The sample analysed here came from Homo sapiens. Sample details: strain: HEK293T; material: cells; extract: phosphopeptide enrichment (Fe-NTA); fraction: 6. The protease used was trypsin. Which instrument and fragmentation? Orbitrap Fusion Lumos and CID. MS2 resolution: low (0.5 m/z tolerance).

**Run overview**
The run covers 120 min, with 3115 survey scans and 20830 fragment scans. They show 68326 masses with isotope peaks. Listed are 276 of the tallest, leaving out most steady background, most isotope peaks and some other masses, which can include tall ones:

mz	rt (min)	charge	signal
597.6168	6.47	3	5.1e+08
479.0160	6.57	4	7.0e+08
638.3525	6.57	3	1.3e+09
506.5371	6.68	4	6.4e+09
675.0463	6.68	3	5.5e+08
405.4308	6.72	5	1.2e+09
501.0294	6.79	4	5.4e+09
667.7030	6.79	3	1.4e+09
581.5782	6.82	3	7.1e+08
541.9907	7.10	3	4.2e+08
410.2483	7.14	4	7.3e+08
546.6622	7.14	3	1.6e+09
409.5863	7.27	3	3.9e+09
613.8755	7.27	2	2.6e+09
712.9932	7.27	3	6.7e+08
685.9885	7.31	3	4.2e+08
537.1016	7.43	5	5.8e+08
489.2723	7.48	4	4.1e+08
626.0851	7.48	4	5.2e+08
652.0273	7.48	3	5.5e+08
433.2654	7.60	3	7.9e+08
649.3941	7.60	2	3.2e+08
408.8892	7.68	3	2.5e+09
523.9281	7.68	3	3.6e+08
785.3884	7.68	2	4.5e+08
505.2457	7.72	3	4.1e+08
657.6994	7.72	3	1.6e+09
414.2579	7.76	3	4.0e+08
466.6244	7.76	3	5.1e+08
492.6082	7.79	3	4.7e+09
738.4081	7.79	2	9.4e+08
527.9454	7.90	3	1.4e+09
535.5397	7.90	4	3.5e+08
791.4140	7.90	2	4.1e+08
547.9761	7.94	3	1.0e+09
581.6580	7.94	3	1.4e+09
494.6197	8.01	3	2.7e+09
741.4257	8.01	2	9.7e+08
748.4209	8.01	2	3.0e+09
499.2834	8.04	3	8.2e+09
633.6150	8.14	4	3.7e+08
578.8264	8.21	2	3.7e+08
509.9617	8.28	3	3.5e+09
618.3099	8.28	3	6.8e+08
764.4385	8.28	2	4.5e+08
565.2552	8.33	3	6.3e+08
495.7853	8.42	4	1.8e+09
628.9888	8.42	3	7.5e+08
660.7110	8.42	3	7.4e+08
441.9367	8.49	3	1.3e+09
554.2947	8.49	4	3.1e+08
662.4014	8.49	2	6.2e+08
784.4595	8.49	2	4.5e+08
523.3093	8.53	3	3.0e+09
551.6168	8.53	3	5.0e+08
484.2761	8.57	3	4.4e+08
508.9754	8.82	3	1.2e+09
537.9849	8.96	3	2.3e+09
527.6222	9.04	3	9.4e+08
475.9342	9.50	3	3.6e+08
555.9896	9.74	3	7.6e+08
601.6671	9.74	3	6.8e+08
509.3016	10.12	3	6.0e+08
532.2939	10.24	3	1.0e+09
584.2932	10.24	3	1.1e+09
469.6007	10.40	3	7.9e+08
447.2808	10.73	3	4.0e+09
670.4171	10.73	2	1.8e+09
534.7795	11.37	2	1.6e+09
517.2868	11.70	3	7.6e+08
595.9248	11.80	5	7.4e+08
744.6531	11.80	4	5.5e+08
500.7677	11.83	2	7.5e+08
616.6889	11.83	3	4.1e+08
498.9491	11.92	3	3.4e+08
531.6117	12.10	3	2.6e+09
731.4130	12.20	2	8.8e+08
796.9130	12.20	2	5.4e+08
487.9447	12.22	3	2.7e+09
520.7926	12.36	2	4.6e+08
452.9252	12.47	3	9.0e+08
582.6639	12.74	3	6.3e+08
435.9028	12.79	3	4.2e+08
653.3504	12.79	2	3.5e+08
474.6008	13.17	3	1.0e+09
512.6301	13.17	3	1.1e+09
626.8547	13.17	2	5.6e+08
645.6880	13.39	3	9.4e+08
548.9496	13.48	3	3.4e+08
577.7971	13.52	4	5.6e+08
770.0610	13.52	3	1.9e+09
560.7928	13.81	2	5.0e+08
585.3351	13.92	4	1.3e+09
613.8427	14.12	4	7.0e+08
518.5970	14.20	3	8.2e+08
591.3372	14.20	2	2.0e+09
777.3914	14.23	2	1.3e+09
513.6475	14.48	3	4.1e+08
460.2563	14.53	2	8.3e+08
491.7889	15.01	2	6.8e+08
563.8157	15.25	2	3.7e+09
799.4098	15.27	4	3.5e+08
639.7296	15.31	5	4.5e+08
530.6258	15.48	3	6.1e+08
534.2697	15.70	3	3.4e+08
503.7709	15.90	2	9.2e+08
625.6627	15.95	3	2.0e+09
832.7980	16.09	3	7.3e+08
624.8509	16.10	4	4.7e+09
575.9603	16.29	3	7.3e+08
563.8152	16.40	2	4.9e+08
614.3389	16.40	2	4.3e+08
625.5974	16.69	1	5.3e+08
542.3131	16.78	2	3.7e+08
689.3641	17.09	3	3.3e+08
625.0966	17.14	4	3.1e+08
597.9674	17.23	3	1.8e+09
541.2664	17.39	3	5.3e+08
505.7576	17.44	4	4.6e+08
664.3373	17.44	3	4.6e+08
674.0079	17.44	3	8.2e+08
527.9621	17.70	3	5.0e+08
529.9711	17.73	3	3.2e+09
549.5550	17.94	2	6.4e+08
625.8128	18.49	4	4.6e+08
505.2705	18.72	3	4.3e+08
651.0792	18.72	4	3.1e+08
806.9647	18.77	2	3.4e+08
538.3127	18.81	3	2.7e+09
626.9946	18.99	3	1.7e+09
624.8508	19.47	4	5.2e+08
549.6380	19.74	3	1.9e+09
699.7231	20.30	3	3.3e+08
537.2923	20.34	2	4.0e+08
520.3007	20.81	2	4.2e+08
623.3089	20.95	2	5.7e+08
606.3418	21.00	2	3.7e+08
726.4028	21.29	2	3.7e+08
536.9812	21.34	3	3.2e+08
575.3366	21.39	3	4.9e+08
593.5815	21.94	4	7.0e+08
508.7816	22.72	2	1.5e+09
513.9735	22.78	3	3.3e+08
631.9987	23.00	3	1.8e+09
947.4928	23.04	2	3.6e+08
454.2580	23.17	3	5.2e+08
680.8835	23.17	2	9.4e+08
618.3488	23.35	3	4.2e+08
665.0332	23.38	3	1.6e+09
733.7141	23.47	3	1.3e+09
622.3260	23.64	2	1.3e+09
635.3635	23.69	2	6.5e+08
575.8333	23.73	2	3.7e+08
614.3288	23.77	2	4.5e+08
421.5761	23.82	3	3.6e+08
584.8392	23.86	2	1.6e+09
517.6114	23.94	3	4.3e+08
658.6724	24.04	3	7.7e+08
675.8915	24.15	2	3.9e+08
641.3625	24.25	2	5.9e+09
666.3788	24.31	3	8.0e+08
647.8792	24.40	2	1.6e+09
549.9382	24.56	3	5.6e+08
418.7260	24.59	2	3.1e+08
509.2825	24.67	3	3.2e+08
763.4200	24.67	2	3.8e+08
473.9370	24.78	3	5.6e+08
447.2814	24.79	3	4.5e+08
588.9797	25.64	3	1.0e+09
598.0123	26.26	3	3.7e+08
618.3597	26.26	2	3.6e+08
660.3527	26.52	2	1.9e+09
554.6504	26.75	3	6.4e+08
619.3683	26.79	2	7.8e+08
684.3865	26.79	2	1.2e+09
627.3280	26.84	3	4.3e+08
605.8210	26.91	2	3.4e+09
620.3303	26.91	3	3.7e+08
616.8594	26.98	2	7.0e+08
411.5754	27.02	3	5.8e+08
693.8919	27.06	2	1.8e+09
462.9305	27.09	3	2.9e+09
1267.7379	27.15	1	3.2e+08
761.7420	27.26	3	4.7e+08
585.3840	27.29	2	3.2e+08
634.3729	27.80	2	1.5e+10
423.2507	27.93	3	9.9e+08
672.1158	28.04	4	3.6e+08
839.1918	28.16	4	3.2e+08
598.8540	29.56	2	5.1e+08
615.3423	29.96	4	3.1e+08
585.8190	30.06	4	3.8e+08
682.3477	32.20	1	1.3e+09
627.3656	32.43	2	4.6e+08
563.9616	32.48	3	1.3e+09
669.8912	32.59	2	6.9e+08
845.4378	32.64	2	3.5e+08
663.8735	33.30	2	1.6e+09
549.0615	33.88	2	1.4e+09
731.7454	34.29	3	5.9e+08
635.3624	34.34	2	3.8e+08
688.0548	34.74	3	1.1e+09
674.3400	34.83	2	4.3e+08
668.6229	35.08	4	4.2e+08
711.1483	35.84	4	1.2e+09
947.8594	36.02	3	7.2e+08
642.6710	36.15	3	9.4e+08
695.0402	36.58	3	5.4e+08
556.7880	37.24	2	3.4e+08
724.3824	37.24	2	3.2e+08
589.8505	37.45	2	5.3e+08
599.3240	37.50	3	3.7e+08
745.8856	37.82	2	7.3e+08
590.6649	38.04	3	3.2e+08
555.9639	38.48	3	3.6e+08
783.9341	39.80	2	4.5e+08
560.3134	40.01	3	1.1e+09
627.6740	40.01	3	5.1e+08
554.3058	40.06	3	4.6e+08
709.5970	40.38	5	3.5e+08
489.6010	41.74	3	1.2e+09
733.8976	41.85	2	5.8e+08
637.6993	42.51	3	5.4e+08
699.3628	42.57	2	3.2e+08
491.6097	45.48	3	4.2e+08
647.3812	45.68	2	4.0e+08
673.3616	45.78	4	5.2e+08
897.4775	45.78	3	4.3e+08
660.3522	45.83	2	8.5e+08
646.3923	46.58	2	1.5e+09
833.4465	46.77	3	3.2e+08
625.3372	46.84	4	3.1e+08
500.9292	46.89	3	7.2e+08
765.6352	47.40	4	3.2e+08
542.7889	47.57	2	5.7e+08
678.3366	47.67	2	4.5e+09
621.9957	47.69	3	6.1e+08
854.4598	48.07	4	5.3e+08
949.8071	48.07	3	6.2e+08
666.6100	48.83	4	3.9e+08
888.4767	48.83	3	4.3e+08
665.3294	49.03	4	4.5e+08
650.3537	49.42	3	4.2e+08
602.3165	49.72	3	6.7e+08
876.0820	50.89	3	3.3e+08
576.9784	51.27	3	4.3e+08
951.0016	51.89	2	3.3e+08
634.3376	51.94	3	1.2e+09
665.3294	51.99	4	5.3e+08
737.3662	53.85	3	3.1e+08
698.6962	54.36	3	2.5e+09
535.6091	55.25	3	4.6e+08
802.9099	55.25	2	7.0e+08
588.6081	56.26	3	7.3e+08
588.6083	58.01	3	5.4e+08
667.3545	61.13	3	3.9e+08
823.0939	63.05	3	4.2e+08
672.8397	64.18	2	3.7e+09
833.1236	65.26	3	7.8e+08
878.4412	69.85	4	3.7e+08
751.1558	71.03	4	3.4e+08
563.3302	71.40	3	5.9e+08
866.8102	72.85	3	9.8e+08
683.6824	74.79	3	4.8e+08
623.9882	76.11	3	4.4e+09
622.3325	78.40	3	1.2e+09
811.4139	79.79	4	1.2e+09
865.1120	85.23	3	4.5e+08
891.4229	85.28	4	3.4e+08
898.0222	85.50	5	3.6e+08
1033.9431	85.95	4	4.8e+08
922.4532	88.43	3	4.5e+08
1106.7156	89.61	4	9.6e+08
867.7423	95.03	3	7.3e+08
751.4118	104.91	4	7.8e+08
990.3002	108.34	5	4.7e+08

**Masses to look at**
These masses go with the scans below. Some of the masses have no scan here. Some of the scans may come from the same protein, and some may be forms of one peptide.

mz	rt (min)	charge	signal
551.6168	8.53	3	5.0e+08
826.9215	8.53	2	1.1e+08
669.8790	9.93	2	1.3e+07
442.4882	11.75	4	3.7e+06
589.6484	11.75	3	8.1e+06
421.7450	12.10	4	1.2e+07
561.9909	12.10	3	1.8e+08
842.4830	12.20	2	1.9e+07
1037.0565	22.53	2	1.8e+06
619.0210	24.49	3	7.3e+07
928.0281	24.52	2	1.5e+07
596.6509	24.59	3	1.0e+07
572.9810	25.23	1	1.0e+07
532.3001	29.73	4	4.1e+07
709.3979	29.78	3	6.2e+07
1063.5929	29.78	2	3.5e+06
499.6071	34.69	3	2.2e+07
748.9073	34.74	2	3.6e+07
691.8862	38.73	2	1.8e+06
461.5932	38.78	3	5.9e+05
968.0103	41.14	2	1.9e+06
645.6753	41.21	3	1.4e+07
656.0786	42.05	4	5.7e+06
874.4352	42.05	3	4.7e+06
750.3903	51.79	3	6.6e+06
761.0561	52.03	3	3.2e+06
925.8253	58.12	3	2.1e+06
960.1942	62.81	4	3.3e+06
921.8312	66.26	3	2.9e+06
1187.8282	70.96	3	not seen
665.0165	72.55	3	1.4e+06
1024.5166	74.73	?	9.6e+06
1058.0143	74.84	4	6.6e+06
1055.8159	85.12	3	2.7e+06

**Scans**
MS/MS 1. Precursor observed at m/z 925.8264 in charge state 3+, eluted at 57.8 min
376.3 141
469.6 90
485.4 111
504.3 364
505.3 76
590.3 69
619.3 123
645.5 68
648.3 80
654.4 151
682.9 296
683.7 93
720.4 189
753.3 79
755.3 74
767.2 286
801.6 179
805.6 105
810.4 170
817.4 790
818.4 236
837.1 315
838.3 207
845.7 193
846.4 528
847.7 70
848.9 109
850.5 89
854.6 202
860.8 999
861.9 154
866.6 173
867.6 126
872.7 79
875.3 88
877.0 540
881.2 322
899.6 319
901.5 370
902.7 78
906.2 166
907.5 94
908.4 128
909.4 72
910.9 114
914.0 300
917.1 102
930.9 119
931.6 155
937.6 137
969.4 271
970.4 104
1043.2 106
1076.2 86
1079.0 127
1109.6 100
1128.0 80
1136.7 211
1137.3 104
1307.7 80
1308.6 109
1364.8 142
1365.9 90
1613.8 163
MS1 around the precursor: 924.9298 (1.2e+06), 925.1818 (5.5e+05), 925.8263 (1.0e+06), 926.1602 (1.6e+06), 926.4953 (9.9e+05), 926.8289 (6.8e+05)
Peak labels: 376.3 y1 +K(tmt), 504.3 y3 +GA, 619.3 y4 +D, 720.4 y5 +T, 817.4 y6 +P, 969.4 y18++, 937.6 b6, 469.6 b6++, 1307.7 b10, 654.4 b10++, 1364.8 b11 +G, 682.9 b11++, 767.2 b13++ +PA, 850.5 b14++ +S(ph), 1079.0 b19++, 1136.7 b20++ +D, 901.5 y7-NH3, 801.6 b14-H3PO4++, 837.1 b15-H3PO4++, 877.0 b15-H2O++, 930.9 b17-H3PO4++, 810.4 a5, 505.3 y3 13C, 818.4 y6 13C, 1365.9 b11 13C
Leading candidate: (tmt)-IRPLEVPTTAGPAS(ph)ASTPTDGAK(tmt) (0.50); (tmt)-IRPLEVPTTAGPASAST(ph)PTDGAK(tmt) (0.40); (tmt)-IRPLEVPTTAGPASAS(ph)TPTDGAK(tmt) (0.05)
Protein: Proline-rich protein 12 (PRR12, Q9ULL5)

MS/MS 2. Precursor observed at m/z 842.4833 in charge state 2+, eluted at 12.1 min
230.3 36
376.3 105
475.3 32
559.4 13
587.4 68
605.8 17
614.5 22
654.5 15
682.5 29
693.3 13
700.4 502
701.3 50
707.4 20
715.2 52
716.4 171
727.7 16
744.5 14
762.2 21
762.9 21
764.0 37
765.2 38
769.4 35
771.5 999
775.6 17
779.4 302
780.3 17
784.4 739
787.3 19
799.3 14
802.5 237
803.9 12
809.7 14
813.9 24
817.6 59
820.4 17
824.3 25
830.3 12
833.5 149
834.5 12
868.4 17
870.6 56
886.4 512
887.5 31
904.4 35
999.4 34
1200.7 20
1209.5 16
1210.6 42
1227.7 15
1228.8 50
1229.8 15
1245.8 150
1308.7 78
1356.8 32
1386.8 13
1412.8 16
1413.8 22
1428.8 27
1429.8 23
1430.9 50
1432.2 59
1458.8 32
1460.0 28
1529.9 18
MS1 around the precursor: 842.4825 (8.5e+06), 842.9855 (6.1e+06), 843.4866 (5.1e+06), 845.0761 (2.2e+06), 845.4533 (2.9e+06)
Peak labels: 376.3 y1 +K(tmt), 475.3 y2 +V, 700.4 y4 +PQ, 587.4 b1 +(tmt)-K(tmt), 716.4 b2 +E, 817.6 b3 +T, 1308.7 b7, 682.5 y4-H2O, 769.4 y5-H3PO4, 870.6 y6-H3PO4, 999.4 y7-H3PO4, 886.4 b4-H3PO4, 1210.6 b7-H3PO4, 833.5 parent-H2O++, 701.3 y4 13C, 887.5 b4-H3PO4 13C
Leading candidate: (tmt)-K(tmt)ETS(ph)PQVK(tmt) (0.98)
Protein: RNA exonuclease 4 (REXO4, Q9GZR2)

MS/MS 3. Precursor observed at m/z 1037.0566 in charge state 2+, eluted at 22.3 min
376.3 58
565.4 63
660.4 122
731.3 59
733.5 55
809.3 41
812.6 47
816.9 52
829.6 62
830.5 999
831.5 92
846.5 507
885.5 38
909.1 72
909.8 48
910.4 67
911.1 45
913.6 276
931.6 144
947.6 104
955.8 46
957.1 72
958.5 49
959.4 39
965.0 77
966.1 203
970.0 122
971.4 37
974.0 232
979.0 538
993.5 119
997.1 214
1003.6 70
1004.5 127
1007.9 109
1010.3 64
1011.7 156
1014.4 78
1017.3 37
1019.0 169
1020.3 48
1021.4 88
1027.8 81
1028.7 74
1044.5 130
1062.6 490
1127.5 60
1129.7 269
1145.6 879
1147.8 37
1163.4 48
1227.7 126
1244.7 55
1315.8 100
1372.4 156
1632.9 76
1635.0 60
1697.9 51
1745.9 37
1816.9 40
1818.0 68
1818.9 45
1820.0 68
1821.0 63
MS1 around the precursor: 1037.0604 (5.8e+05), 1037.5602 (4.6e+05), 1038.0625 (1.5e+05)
Peak labels: 376.3 y1 +K(tmt), 733.5 y2 +K(tmt), 830.5 y3 +P, 1011.7 y4 +T(ph), 1227.7 y6 +TD, 660.4 b4, 731.3 b5 +A, 846.5 b6 +D, 947.6 b7 +T, 1062.6 b8 +D, 1697.9 b11 +T(ph)PK(tmt), 812.6 y3-H2O, 913.6 y4-H3PO4, 993.5 y4-H2O, 1129.7 y6-H3PO4, 565.4 y6-H3PO4++, 1244.7 y7-H3PO4, 1315.8 y8-H3PO4, 1632.9 y11-H3PO4, 816.9 y11-H3PO4++, 1044.5 b8-H2O, 1145.6 b9-H3PO4, 1027.8 parent-H2O++, 831.5 y3 13C
Leading candidate: (tmt)-LSTEADTDT(ph)PK(tmt)K(tmt) (0.99)
Protein: Histone-lysine N-methyltransferase SETD2 (SETD2, Q9BYW2)

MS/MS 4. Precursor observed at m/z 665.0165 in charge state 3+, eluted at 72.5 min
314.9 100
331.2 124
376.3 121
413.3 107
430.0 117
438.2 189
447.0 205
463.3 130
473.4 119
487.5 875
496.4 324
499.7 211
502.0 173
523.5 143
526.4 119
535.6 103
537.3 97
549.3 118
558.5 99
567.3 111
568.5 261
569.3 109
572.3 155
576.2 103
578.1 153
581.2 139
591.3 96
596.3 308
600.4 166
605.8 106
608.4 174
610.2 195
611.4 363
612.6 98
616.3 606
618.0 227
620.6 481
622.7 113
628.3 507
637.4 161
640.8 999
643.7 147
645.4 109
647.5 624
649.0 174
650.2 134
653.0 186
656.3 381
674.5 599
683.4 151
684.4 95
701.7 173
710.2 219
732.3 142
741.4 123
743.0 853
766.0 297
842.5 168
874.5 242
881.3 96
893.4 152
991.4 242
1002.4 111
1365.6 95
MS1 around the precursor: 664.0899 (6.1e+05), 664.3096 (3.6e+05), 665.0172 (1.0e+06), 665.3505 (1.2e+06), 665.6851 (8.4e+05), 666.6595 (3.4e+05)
Peak labels: 628.3 y6, 314.9 y6++, 741.4 y7 +I, 842.5 y8 +T, 1002.4 y9 +C(cam), 502.0 y9++, 991.4 b7, 496.4 b7++, 576.2 b8++ +C(cam), 1365.6 b10 +TI, 732.3 b11++ +P, 881.3 b14++ +TVV, 596.3 b4-H3PO4, 874.5 b6-H2O, 893.4 b7-H3PO4, 567.3 b8-H2O++, 578.1 b9-H3PO4++, 618.0 b9-H2O++, 674.5 b10-H2O++, 331.2 y3 or b1
Leading candidate: (tmt)-TVS(ph)PPTVC(cam)TIPTVVGR (0.90); (tmt)-T(ph)VSPPTVC(cam)TIPTVVGR (0.05)
Protein: Poly(A) polymerase gamma (PAPOLG, Q9BWT3)

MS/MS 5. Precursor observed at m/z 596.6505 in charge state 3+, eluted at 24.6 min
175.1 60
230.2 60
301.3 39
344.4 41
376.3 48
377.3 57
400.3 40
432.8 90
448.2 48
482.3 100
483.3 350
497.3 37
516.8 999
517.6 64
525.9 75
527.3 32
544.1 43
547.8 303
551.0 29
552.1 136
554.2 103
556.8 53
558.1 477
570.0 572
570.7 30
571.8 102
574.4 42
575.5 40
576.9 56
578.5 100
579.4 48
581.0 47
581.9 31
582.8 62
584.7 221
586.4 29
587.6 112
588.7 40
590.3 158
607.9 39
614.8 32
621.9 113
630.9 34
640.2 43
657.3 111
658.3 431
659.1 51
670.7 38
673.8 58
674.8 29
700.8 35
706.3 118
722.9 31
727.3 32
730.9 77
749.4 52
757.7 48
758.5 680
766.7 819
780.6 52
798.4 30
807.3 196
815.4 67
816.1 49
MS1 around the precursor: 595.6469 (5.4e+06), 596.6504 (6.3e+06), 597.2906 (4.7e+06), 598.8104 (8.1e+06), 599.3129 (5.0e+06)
Peak labels: 175.1 y1 +R, 377.3 y3 +SD, 448.2 y4 +A, 658.3 y6 +PL, 722.9 y10++, 432.8 b3++ +(tmt)-NYK(tmt), 706.3 b8++, 516.8 b5-H3PO4++, 621.9 b7-H3PO4++, 657.3 b8-H3PO4++, 758.5 b10-H3PO4++, 482.3 b4++ or y10+++, 807.3 b10++ or y7-H2O, 659.1 y6 13C
Leading candidate: (tmt)-NYK(tmt)VS(ph)PLASDR (0.99)
Protein: RelA-associated inhibitor (PPP1R13L, Q8WUF5)

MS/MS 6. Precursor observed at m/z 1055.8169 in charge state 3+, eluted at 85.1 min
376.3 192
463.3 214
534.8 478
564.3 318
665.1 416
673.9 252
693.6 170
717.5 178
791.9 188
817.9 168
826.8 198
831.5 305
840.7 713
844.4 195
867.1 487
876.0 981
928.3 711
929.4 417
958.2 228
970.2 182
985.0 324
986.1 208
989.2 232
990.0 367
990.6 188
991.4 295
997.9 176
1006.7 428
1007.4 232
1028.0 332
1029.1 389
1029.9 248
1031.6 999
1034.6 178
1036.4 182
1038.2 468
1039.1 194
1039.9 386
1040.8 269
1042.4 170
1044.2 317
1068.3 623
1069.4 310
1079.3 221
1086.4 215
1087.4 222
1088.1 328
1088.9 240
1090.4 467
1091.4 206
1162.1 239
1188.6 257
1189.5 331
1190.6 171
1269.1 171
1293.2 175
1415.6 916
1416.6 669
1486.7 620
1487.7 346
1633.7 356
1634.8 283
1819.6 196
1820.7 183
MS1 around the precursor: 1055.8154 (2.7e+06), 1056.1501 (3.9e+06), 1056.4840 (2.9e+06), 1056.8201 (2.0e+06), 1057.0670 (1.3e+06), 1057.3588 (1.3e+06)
Peak labels: 1031.6 y9, 1633.7 y15, 1819.6 y17 +GE, 844.4 b3 +(tmt)-K(tmt)QE, 673.9 b8++, 1068.3 b16++, 717.5 y7-H2O, 990.6 y18++ or y10-H3PO4, 1039.9 y19++ or b15++, 1634.8 y15 13C, 1820.7 y17 13C
Leading candidate: (tmt)-K(tmt)QETAAVC(cam)GETDEEAGES(ph)GGEGIFR (0.80); (tmt)-K(tmt)QETAAVC(cam)GET(ph)DEEAGESGGEGIFR (0.10)
Protein: Proline-rich protein 12 (PRR12, Q9ULL5)

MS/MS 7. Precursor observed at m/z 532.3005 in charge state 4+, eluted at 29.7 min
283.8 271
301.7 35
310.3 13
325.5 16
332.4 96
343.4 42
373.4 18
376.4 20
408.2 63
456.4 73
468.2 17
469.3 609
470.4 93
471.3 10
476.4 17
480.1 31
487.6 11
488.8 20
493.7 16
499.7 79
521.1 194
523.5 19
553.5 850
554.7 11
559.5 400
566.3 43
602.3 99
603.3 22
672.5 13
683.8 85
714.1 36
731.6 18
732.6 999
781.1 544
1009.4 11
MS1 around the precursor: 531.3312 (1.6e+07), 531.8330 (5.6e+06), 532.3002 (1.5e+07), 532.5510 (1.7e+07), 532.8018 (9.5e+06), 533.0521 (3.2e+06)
Peak labels: 376.4 y1 +K(tmt), 602.3 y3 +PE, 301.7 y3++, 732.6 y8++, 781.1 y9++ +P, 521.1 y9+++, 553.5 y10+++ +P, 469.3 b3 +(tmt)-APA, 566.3 b4 +P, 283.8 b4++, 332.4 b5++ +P, 559.5 b7++ +PK(tmt), 343.4 y4-H3PO4++, 408.2 y5-H3PO4++, 714.1 b10-H3PO4++, 683.8 y7++ or y8-H3PO4++, 470.4 b3 13C, 603.3 y3 13C
Leading candidate: (tmt)-APAPPPK(tmt)PET(ph)PEK(tmt) (0.99)
Protein: Proline-rich protein 12 (PRR12, Q9ULL5)

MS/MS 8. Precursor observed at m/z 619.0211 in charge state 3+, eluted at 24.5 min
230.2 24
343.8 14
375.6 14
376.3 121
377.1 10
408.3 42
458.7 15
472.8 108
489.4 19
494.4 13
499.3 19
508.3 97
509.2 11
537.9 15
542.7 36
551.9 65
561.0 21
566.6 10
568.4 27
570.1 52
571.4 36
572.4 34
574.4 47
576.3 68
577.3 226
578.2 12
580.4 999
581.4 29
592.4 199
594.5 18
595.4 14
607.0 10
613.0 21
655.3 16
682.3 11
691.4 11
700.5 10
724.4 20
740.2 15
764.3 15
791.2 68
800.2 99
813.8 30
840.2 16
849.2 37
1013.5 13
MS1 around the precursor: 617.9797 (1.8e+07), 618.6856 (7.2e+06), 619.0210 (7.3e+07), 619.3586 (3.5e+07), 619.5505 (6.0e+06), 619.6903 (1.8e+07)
Peak labels: 376.3 y1 +K(tmt), 408.3 b3++ +(tmt)-VK(tmt)E, 472.8 b4++ +E, 508.3 b5++ +A, 551.9 b6++ +S, 568.4 y3-H2O, 576.3 y8-H2O++, 542.7 b6-H2O++, 377.1 y1 13C
Leading candidate: (tmt)-VK(tmt)EEASS(ph)PLK(tmt) (0.95)
Protein: Arginine-glutamic acid dipeptide repeats protein (RERE, Q9P2R6)

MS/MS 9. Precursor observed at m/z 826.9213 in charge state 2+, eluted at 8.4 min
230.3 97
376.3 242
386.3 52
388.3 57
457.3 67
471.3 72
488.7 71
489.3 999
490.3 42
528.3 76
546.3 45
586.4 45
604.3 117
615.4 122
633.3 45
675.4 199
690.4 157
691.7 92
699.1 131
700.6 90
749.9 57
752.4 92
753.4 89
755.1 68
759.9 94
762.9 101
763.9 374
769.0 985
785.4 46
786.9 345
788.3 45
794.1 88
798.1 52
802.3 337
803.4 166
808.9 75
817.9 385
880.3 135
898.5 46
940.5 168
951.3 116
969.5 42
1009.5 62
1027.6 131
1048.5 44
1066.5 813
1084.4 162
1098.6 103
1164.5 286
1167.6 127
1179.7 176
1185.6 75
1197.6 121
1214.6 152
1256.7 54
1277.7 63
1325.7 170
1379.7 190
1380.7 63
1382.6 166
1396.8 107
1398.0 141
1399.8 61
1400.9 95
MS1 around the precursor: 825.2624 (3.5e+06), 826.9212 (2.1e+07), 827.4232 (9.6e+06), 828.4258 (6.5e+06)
Peak labels: 376.3 y1 +K(tmt), 489.3 y2 +I, 604.3 y3 +D, 675.4 y4 +A, 940.5 y6 +HQ, 1027.6 y7 +S, 1098.6 y8 +A, 633.3 y9++ +S(ph), 388.3 b2 +(tmt)-SA, 1164.5 b9, 1277.7 b10 +I, 471.3 y2-H2O, 586.4 y3-H2O, 785.4 y5-H2O, 1009.5 y7-H2O, 1167.6 y9-H3PO4, 457.3 b3-H3PO4, 528.3 b4-H3PO4, 615.4 b5-H3PO4, 752.4 b6-H3PO4, 880.3 b7-H3PO4, 1066.5 b9-H3PO4, 817.9 parent-H2O++, 490.3 y2 13C
Leading candidate: (tmt)-SAS(ph)ASHQADIK(tmt) (0.45); (tmt)-S(ph)ASASHQADIK(tmt) (0.35); (tmt)-SASAS(ph)HQADIK(tmt) (0.15)
Protein: Delta(14)-sterol reductase LBR (LBR, Q14739)

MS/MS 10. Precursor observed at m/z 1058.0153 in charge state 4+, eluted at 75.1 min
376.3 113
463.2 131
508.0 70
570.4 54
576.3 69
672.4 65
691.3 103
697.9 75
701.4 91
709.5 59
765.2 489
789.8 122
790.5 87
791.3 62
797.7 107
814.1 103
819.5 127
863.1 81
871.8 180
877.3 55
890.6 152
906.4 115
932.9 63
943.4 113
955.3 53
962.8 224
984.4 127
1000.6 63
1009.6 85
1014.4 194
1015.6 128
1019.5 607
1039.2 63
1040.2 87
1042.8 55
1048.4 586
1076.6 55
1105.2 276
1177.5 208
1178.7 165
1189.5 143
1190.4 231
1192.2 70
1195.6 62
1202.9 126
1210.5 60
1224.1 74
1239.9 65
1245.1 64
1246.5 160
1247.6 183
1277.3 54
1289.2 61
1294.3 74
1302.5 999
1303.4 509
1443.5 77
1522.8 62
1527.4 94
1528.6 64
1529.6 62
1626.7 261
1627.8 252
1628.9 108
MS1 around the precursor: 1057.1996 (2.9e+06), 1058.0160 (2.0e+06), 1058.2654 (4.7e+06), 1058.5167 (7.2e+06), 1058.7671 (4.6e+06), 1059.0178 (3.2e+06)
Peak labels: 376.3 y1 +K(tmt), 463.2 y2 +S, 576.3 y3 +L, 691.3 y4 +D, 819.5 y5 +Q, 890.6 y6 +A, 789.8 y14++, 1048.4 y19++, 1302.5 y24++, 1443.5 y27++ +PGQ, 701.4 b7, 943.4 b10 +GGQ, 1014.4 b11 +A, 1177.5 b12 +Y, 1626.7 b16, 1000.6 y7-H2O, 1246.5 b13-H3PO4, 962.8 b20-H3PO4++, 1195.6 b25-H3PO4++, 1277.3 b26-H3PO4++, 1189.5 y10 or y22++, 1627.8 b16 13C
Leading candidate: (tmt)-ASGAGGAGGQAYS(ph)PGQPQGLLGPQAYGQGFGGGQAQDLSK(tmt) (0.90)
Protein: Proline-rich protein 12 (PRR12, Q9ULL5)

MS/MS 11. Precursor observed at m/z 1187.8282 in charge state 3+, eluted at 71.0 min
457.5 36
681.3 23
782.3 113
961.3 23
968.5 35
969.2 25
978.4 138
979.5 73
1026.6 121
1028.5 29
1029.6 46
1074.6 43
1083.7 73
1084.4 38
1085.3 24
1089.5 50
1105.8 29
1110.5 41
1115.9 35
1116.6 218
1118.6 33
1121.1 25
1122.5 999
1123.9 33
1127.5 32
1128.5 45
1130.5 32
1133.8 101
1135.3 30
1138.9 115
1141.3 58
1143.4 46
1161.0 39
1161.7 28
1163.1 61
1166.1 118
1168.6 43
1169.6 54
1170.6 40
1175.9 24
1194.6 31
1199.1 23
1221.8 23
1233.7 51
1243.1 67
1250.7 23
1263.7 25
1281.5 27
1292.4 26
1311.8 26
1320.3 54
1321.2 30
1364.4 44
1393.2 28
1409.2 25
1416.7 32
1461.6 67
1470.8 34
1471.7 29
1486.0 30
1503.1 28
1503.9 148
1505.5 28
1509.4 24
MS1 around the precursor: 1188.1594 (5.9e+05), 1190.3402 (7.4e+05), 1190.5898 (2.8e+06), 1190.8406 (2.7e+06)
Peak labels: 681.3 y4, 978.4 y7 +PSL, 782.3 y12++, 1026.6 y16++, 1199.1 y19++ +DDD, 1263.7 y20++ +E, 1461.6 y23++ +S(ph)DN, 1028.5 b16++, 1118.6 b18-H3PO4++
Leading candidate: (tmt)-SGVS(ph)S(ph)DNEDDDDEEDGN(deam)YLHPSLFASK(tmt) (0.25); (tmt)-SGVS(ph)S(ph)DNEDDDDEEDGNYLHPSLFASK(tmt) with an M+1 precursor (0.15); (tmt)-S(ph)GVS(ph)SDNEDDDDEEDGNYLHPSLFASK(tmt) with an M+1 precursor (0.15); (tmt)-S(ph)GVSS(ph)DNEDDDDEEDGNYLHPSLFASK(tmt) with an M+1 precursor (0.10)
Protein: Splicing factor, suppressor of white-apricot homolog (SFSWAP, Q12872), if the peptide is right

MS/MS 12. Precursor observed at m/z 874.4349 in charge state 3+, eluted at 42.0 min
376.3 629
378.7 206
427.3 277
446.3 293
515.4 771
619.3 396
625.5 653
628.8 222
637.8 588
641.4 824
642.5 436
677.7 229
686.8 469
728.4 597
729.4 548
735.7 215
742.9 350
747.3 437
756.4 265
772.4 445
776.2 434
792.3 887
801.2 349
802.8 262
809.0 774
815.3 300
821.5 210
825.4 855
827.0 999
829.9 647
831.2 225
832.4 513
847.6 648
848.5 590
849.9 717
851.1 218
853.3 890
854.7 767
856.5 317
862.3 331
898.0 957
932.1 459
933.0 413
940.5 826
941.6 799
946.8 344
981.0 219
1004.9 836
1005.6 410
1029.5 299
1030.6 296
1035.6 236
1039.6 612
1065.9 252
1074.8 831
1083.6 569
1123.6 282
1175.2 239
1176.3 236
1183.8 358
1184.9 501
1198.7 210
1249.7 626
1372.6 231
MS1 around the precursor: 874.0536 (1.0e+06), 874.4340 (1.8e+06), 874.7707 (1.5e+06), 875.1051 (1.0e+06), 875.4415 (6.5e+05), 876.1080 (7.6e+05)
Peak labels: 376.3 y1 +K(tmt), 619.3 y3 +QD, 756.4 y4 +H, 378.7 y4++, 853.3 y5 +P, 427.3 y5++, 940.5 y6 +S, 1039.6 y7 +V, 1249.7 y9 +PL, 625.5 y9++, 1004.9 y15++, 446.3 b2 +(tmt)-SE, 1372.6 b9, 686.8 b9++, 735.7 b10++ +P, 1065.9 b16++, 1123.6 b17++ +D, 637.8 b9-H3PO4++, 677.7 b9-H2O++, 742.9 b11-H3PO4++, 1074.8 b17-H3PO4++, 792.3 b11++ or b12-H3PO4++
Leading candidate: (tmt)-SES(ph)PFRETEPLVSPHQDK(tmt) (0.95)
Protein: Histone-lysine N-methyltransferase SETD2 (SETD2, Q9BYW2)

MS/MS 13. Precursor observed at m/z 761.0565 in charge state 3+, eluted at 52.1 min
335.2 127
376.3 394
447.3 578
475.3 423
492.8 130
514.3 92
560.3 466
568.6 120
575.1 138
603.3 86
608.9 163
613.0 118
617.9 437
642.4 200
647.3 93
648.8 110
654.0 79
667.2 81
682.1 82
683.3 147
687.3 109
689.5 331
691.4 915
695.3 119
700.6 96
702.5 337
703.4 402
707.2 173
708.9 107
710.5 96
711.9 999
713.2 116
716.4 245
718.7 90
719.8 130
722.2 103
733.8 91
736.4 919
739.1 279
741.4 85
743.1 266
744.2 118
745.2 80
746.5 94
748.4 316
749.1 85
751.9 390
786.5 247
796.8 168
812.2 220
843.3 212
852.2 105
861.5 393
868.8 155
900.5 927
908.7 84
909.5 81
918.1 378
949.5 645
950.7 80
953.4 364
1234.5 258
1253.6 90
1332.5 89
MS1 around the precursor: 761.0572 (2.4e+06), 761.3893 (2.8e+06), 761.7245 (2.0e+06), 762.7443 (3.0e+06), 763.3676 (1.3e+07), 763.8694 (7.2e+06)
Peak labels: 376.3 y1 +K(tmt), 447.3 y2 +A, 560.3 y3 +L, 689.5 y4 +E, 949.5 y6 +PY, 475.3 y6++, 691.4 y10++, 719.8 y11++ +G, 748.4 y12++ +G, 514.3 b4, 786.5 b8, 843.3 b9 +G, 900.5 b10 +G, 796.8 b16++, 861.5 b17++ +E, 918.1 b18++ +L, 953.4 b19++ +A, 642.4 y10-H3PO4++, 617.9 b14-H3PO4++, 950.7 y6 13C
Leading candidate: (tmt)-GLGGSGGAGGPPGT(ph)PYELAK(tmt) (0.99)
Protein: Proline-rich protein 12 (PRR12, Q9ULL5)

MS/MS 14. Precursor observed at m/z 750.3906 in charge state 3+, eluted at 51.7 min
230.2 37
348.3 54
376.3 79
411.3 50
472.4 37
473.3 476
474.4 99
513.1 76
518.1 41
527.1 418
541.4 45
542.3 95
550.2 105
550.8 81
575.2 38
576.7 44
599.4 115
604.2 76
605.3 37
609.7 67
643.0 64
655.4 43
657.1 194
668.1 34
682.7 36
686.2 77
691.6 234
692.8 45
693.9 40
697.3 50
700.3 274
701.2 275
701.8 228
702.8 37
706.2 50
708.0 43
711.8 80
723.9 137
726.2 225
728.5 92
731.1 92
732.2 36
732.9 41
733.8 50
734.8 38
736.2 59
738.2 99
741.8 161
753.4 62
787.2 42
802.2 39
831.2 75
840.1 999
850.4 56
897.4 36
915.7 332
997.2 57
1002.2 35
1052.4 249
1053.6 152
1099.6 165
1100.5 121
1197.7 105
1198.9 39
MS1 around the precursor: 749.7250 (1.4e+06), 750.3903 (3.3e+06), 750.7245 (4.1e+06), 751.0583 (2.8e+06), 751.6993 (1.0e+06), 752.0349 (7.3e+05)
Peak labels: 376.3 y1 +K(tmt), 473.3 y2 +P, 753.4 y4 +LS(ph), 1197.7 y8, 599.4 y8++, 668.1 y9++ +H, 604.2 b4, 701.2 b5 +P, 802.2 b6 +T, 915.7 b7 +L, 1052.4 b8 +H, 527.1 b8++, 657.1 b10++ +PY, 700.3 b11++ +S, 542.3 y3-H3PO4, 655.4 y4-H3PO4, 1099.6 y8-H3PO4, 550.2 y8-H3PO4++, 726.2 y11-H3PO4++, 897.4 b7-H2O, 691.6 b11-H2O++, 840.1 b14-H3PO4++, 474.4 y2 13C, 605.3 b4 13C, 1053.6 b8 13C
Leading candidate: (tmt)-SESAPTLHPYSPLS(ph)PK(tmt) (0.99)
Protein: RelA-associated inhibitor (PPP1R13L, Q8WUF5)

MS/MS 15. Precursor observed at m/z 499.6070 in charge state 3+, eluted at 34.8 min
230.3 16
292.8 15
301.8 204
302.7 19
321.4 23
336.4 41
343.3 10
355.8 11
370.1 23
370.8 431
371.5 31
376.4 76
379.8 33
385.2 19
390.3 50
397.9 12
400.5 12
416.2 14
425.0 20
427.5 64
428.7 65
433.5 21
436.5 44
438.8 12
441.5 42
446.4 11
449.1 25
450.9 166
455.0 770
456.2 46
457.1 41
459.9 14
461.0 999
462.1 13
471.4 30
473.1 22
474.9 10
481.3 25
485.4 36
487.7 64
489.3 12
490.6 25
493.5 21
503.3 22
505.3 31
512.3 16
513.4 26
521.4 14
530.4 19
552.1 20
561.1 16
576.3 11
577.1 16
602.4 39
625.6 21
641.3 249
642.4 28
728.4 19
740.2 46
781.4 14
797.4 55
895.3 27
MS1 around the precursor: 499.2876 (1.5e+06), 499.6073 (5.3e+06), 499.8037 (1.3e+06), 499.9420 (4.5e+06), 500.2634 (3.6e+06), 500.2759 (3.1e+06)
Peak labels: 505.3 y2 +EK(tmt), 602.4 y3 +P, 301.8 y3++, 428.7 y5++ +SS(ph), 513.4 b3 +(tmt)-ILG, 641.3 b4 +Q, 895.3 b6 +SS(ph), 336.4 y4-H3PO4++, 379.8 y5-H3PO4++, 797.4 b6-H3PO4, 485.4 a3, 642.4 b4 13C
Leading candidate: (tmt)-ILGQSS(ph)PEK(tmt) (0.98)
Protein: AT-rich interactive domain-containing protein 4A (ARID4A, P29374)

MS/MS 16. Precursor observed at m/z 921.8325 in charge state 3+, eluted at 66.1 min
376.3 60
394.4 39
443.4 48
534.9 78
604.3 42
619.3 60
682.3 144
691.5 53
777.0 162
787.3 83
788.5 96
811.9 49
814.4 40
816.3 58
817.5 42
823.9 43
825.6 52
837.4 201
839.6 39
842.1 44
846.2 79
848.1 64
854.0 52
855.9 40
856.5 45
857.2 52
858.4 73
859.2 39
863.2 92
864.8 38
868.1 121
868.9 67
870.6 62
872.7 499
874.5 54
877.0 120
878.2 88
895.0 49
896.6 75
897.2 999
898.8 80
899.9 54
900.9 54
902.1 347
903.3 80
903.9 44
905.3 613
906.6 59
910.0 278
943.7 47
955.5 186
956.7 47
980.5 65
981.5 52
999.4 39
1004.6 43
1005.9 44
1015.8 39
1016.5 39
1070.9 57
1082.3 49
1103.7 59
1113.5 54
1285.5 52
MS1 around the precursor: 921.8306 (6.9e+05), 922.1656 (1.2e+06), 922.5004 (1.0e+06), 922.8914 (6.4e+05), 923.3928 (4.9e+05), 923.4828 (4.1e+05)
Peak labels: -
Leading candidate: not identified

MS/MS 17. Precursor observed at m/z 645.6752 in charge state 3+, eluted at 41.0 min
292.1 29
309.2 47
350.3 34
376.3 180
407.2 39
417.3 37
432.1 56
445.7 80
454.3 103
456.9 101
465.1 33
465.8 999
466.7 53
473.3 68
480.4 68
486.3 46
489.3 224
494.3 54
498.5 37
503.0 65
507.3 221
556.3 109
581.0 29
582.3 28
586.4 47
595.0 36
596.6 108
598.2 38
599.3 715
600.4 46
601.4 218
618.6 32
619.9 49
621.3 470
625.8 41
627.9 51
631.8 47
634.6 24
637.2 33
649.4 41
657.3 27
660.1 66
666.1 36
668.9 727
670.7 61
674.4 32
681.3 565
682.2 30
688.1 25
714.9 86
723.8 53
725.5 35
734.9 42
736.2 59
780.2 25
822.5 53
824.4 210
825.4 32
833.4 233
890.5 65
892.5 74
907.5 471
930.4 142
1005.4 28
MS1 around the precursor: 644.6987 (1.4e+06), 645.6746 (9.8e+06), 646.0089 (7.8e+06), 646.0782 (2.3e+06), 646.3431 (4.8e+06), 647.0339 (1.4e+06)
Peak labels: 376.3 y1 +K(tmt), 489.3 y2 +L, 649.4 y3 +C(cam), 833.4 y5 +PS, 930.4 y6 +P, 465.8 y6++, 556.3 y7++ +T(ph), 668.9 y9++ +PQ, 725.5 y10++ +L, 486.3 b2 +(tmt)-QQ, 599.3 b3 +L, 824.4 b5 +PQ, 1005.4 b6 +T(ph), 456.9 y6-H2O++, 507.3 y7-H3PO4++, 619.9 y9-H3PO4++, 582.3 b3-NH3, 907.5 b6-H3PO4, 454.3 b6-H3PO4++, 714.9 b10-H2O++, 825.4 b5 13C
Leading candidate: (tmt)-QQLPQT(ph)PPSC(cam)LK(tmt) (0.99)
Protein: pre-rRNA 2'-O-ribose RNA methyltransferase FTSJ3 (FTSJ3, Q8IY81)

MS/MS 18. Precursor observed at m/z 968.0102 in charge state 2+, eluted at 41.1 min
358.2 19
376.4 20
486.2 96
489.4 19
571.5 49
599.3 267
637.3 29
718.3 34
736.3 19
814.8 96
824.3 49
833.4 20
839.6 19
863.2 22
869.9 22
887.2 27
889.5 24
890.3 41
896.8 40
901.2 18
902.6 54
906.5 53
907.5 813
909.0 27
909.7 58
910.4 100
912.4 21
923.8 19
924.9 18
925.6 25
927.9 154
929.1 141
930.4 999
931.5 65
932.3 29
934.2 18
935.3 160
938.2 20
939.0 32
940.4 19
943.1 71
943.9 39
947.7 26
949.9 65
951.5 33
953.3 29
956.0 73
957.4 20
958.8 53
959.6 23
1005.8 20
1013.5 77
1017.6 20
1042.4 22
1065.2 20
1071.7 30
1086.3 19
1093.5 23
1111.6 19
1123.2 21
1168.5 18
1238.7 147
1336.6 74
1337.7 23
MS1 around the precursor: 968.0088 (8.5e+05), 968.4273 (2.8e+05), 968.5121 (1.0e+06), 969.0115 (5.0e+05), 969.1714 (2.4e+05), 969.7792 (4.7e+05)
Same neutral mass as scan 17, in a different charge state and at about the same time. The peaks in common include that scan's b2, b3, b5, y5 and y6.
Peak labels: 833.4 y5, 930.4 y6 +P, 1336.6 y9 +PQT(ph), 486.2 b2 +(tmt)-QQ, 599.3 b3 +L, 824.3 b5 +PQ, 718.3 y4-H2O, 912.4 y6-H2O, 1013.5 y7-H3PO4, 1093.5 y7-H2O, 1238.7 y9-H3PO4, 907.5 b6-H3PO4, 931.5 y6 13C, 1337.7 y9 13C
Leading candidate: (tmt)-QQLPQT(ph)PPSC(cam)LK(tmt) (0.98)
Protein: pre-rRNA 2'-O-ribose RNA methyltransferase FTSJ3 (FTSJ3, Q8IY81)

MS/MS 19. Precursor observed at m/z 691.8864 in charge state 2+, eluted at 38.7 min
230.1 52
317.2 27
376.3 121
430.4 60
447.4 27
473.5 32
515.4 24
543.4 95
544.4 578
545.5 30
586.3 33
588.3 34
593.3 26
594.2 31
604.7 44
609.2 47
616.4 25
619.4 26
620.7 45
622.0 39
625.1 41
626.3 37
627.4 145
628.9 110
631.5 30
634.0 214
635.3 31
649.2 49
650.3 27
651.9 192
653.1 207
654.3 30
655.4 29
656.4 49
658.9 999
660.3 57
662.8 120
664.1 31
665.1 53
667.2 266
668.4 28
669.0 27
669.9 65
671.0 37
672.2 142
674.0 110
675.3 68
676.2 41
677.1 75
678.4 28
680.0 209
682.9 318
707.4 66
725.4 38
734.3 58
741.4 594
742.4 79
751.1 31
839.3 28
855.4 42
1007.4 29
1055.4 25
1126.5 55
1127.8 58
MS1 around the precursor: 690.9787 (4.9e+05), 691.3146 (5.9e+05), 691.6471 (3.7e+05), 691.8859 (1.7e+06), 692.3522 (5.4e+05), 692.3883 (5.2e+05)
Peak labels: 376.3 y1 +K(tmt), 447.4 y2 +A, 544.4 y3 +P, 725.4 y4 +T(ph), 317.2 b1 +(tmt)-S, 543.4 b3 +LL, 627.4 y4-H3PO4, 707.4 y4-H2O, 741.4 b5-H3PO4, 515.4 a3, 682.9 parent-H2O++, 545.5 y3 13C
Leading candidate: (tmt)-SLLDT(ph)PAK(tmt) (0.99)
Protein: Methylcytosine dioxygenase TET3 (TET3, O43151)

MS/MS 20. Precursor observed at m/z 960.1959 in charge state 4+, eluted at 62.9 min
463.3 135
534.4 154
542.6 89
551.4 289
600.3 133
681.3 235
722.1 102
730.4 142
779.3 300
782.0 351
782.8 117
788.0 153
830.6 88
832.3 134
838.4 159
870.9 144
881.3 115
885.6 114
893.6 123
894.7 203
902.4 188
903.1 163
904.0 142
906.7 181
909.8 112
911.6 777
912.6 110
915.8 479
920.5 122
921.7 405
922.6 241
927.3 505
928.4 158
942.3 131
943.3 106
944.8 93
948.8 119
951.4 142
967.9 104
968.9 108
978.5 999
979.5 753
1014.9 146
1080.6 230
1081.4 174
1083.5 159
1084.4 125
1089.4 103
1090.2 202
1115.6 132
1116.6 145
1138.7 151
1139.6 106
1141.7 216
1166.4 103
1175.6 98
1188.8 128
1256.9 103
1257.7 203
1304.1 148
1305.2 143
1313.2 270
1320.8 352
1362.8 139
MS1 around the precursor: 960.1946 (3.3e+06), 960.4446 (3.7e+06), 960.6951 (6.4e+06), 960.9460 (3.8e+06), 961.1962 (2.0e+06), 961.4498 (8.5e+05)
Peak labels: 463.3 y2 +SK(tmt), 534.4 y3 +A, 681.3 y4 +F, 881.3 y6 +SL, 978.5 y7 +P, 1115.6 y8 +H, 782.0 y12++, 1083.5 y17++, 830.6 b4, 600.3 b7++ +SS(ph)D, 779.3 b10++ +NED, 1138.7 b16++, 551.4 b7-H3PO4++, 730.4 b10-H3PO4++, 788.0 b11-H3PO4++, 1089.4 b16-H3PO4++, 1313.2 b20-H3PO4++, 921.7 b21-H3PO4+++, 979.5 y7 13C
Leading candidate: (tmt)-K(tmt)SGVSS(ph)DNEDDDDEEDGNYLHPSLFASK(tmt) (0.45); (tmt)-K(tmt)SGVS(ph)SDNEDDDDEEDGNYLHPSLFASK(tmt) (0.40); (tmt)-K(tmt)S(ph)GVSSDNEDDDDEEDGNYLHPSLFASK(tmt) (0.10)
Protein: Splicing factor, suppressor of white-apricot homolog (SFSWAP, Q12872)

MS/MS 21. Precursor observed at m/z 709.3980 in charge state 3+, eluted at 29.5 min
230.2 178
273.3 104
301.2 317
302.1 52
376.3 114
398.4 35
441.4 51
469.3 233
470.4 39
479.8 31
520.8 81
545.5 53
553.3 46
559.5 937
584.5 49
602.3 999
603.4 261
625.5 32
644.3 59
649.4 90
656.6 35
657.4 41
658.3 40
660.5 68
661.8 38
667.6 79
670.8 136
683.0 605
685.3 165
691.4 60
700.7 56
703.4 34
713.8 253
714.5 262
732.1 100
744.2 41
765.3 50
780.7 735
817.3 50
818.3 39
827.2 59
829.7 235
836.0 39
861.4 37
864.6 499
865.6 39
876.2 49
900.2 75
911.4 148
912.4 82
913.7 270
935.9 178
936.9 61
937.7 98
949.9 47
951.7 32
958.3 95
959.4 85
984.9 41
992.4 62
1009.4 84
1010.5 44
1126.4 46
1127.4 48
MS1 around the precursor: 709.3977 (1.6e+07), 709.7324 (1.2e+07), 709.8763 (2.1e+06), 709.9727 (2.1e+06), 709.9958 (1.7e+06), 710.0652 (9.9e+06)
Same neutral mass as scan 7, at another charge and at about the same time. Shared peaks include that scan's b3, b7++, y1 and y3.
Peak labels: 376.3 y1 +K(tmt), 602.3 y3 +PE, 912.4 y5 +ET(ph), 1009.4 y6 +P, 829.7 y10++, 913.7 y12++ +PA, 301.2 b1 +(tmt)-A, 398.4 b2 +P, 469.3 b3 +A, 559.5 b7++, 765.3 y4-H2O, 713.8 b10-H3PO4++, 827.2 b12-H3PO4++, 273.3 a1, 732.1 y9-H3PO4++ or y8++, 780.7 y9++ or y10-H3PO4++, 864.6 y12-H3PO4++ or y11++, 470.4 b3 13C, 603.4 y3 13C, 1010.5 y6 13C
Leading candidate: (tmt)-APAPPPK(tmt)PET(ph)PEK(tmt) (0.99)
Protein: Proline-rich protein 12 (PRR12, Q9ULL5)

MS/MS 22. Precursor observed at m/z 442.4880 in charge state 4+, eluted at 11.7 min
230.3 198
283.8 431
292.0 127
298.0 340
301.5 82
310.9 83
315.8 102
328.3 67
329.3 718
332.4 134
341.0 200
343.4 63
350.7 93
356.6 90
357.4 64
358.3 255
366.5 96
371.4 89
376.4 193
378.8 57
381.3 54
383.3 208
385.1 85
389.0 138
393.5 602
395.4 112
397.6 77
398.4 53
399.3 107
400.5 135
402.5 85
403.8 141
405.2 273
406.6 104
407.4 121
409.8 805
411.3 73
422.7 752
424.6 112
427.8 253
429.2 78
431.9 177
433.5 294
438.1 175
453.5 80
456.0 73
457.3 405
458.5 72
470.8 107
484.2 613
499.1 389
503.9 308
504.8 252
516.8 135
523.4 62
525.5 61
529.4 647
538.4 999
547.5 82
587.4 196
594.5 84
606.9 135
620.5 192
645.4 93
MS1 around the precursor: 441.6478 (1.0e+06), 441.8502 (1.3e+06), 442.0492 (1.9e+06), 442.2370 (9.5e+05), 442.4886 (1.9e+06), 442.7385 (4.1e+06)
Peak labels: 376.4 y1 +K(tmt), 523.4 y2 +F, 620.5 y3 +P, 453.5 y5++ +ER, 503.9 y6++ +T, 587.4 y7++ +S(ph), 358.3 b1 +(tmt)-Q, 457.3 b2 +V, 594.5 b3 +H, 298.0 b3++, 381.3 b4++ +S(ph), 332.4 b4-H3PO4++, 525.5 b7-H3PO4++, 458.5 b2 13C
Leading candidate: (tmt)-QVHS(ph)TERPFK(tmt) (0.85); (tmt)-QVHST(ph)ERPFK(tmt) (0.10)
Protein: Myc-associated zinc finger protein (MAZ, P56270)

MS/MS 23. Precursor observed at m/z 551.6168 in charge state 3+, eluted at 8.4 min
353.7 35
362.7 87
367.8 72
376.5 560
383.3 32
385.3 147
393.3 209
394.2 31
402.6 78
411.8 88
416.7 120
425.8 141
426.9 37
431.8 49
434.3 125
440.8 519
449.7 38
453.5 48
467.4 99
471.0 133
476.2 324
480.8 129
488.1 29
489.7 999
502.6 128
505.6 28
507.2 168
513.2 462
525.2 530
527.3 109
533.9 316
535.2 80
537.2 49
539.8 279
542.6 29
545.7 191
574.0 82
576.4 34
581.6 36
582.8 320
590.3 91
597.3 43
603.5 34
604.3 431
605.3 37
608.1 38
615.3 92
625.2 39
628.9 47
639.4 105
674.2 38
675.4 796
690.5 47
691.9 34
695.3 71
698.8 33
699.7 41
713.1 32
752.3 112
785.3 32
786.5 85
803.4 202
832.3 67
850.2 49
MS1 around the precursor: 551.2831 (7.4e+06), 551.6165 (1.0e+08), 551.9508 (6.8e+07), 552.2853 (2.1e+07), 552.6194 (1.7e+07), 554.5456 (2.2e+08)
Peak labels: 376.5 y1 +K(tmt), 604.3 y3 +DI, 675.4 y4 +A, 803.4 y5 +Q, 471.0 y6++ +H, 628.9 y10++, 425.8 b6++, 525.2 b8++ +QA, 582.8 b9++ +D, 639.4 b10++ +I, 615.3 b5-H3PO4, 416.7 b6-H2O++, 440.8 b7-H3PO4++, 480.8 b7-H2O++, 476.2 b8-H3PO4++, 533.9 b9-H3PO4++, 590.3 b10-H3PO4++, 527.3 a3, 489.7 b7++ or y2, 545.7 parent-H2O+++, 605.3 y3 13C
Leading candidate: (tmt)-S(ph)ASASHQADIK(tmt) (0.85); (tmt)-SAS(ph)ASHQADIK(tmt) (0.15)
Protein: Delta(14)-sterol reductase LBR (LBR, Q14739)

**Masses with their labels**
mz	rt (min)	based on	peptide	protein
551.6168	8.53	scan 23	(tmt)-S(ph)ASASHQADIK(tmt) (site uncertain)	LBR
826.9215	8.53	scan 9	(tmt)-SAS(ph)ASHQADIK(tmt) (site uncertain)	LBR
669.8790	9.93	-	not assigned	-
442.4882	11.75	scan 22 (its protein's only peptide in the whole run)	(tmt)-QVHS(ph)TERPFK(tmt) (site uncertain)	MAZ (rests on one peptide)
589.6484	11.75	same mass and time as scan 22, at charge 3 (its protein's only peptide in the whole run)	(tmt)-QVHS(ph)TERPFK(tmt) (site uncertain)	MAZ (rests on one peptide)
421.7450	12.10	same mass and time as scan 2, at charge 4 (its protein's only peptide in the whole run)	(tmt)-K(tmt)ETS(ph)PQVK(tmt)	REXO4 (rests on one peptide)
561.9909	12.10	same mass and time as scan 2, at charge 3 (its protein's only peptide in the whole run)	(tmt)-K(tmt)ETS(ph)PQVK(tmt)	REXO4 (rests on one peptide)
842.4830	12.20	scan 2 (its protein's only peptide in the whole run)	(tmt)-K(tmt)ETS(ph)PQVK(tmt)	REXO4 (rests on one peptide)
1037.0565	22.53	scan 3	(tmt)-LSTEADTDT(ph)PK(tmt)K(tmt)	SETD2
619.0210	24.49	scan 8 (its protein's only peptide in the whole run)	(tmt)-VK(tmt)EEASS(ph)PLK(tmt)	RERE (rests on one peptide)
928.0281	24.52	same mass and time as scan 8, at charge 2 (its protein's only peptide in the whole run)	(tmt)-VK(tmt)EEASS(ph)PLK(tmt)	RERE (rests on one peptide)
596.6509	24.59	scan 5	(tmt)-NYK(tmt)VS(ph)PLASDR	PPP1R13L
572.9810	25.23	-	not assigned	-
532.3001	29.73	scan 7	(tmt)-APAPPPK(tmt)PET(ph)PEK(tmt)	PRR12
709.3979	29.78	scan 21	(tmt)-APAPPPK(tmt)PET(ph)PEK(tmt)	PRR12
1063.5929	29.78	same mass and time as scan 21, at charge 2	(tmt)-APAPPPK(tmt)PET(ph)PEK(tmt)	PRR12
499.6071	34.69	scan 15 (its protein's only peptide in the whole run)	(tmt)-ILGQSS(ph)PEK(tmt)	ARID4A (rests on one peptide)
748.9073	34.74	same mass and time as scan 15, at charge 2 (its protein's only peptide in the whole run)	(tmt)-ILGQSS(ph)PEK(tmt)	ARID4A (rests on one peptide)
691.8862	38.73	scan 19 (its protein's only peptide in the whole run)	(tmt)-SLLDT(ph)PAK(tmt)	TET3 (rests on one peptide)
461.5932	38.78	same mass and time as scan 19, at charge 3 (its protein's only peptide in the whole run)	(tmt)-SLLDT(ph)PAK(tmt)	TET3 (rests on one peptide)
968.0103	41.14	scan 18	(tmt)-QQLPQT(ph)PPSC(cam)LK(tmt)	FTSJ3
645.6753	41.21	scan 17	(tmt)-QQLPQT(ph)PPSC(cam)LK(tmt)	FTSJ3
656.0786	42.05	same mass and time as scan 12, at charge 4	(tmt)-SES(ph)PFRETEPLVSPHQDK(tmt)	SETD2
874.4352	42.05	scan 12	(tmt)-SES(ph)PFRETEPLVSPHQDK(tmt)	SETD2
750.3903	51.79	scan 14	(tmt)-SESAPTLHPYSPLS(ph)PK(tmt)	PPP1R13L
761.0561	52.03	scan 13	(tmt)-GLGGSGGAGGPPGT(ph)PYELAK(tmt)	PRR12
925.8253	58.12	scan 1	(tmt)-IRPLEVPTTAGPAS(ph)ASTPTDGAK(tmt) (site uncertain)	PRR12
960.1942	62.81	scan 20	(tmt)-K(tmt)SGVSS(ph)DNEDDDDEEDGNYLHPSLFASK(tmt) (site uncertain)	SFSWAP
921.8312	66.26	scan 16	not assigned	-
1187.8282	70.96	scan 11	(tmt)-SGVS(ph)S(ph)DNEDDDDEEDGN(deam)YLHPSLFASK(tmt) (only a guess)	SFSWAP, if the peptide is right
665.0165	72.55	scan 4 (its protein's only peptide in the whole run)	(tmt)-TVS(ph)PPTVC(cam)TIPTVVGR (site uncertain)	PAPOLG (rests on one peptide)
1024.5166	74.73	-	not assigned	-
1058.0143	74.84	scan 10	(tmt)-ASGAGGAGGQAYS(ph)PGQPQGLLGPQAYGQGFGGGQAQDLSK(tmt)	PRR12
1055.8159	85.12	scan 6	(tmt)-K(tmt)QETAAVC(cam)GETDEEAGES(ph)GGEGIFR (site uncertain)	PRR12

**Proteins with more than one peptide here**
- Scans 1, 6, 7, 10, 13 and 21: 5 peptides of Proline-rich protein 12 (PRR12, Q9ULL5). These scans cover residues 432-471, 673-692, 1176-1198, 1551-1575 and 1696-1708 of its 2036 residues.
- Scans 3 and 12: 2 peptides of Histone-lysine N-methyltransferase SETD2 (SETD2, Q9BYW2). These scans cover residues 742-759 and 1864-1875 of its 2564 residues.
- Scans 5 and 14: 2 peptides of RelA-associated inhibitor (PPP1R13L, Q8WUF5). These scans cover residues 100-115 and 312-322 of its 828 residues.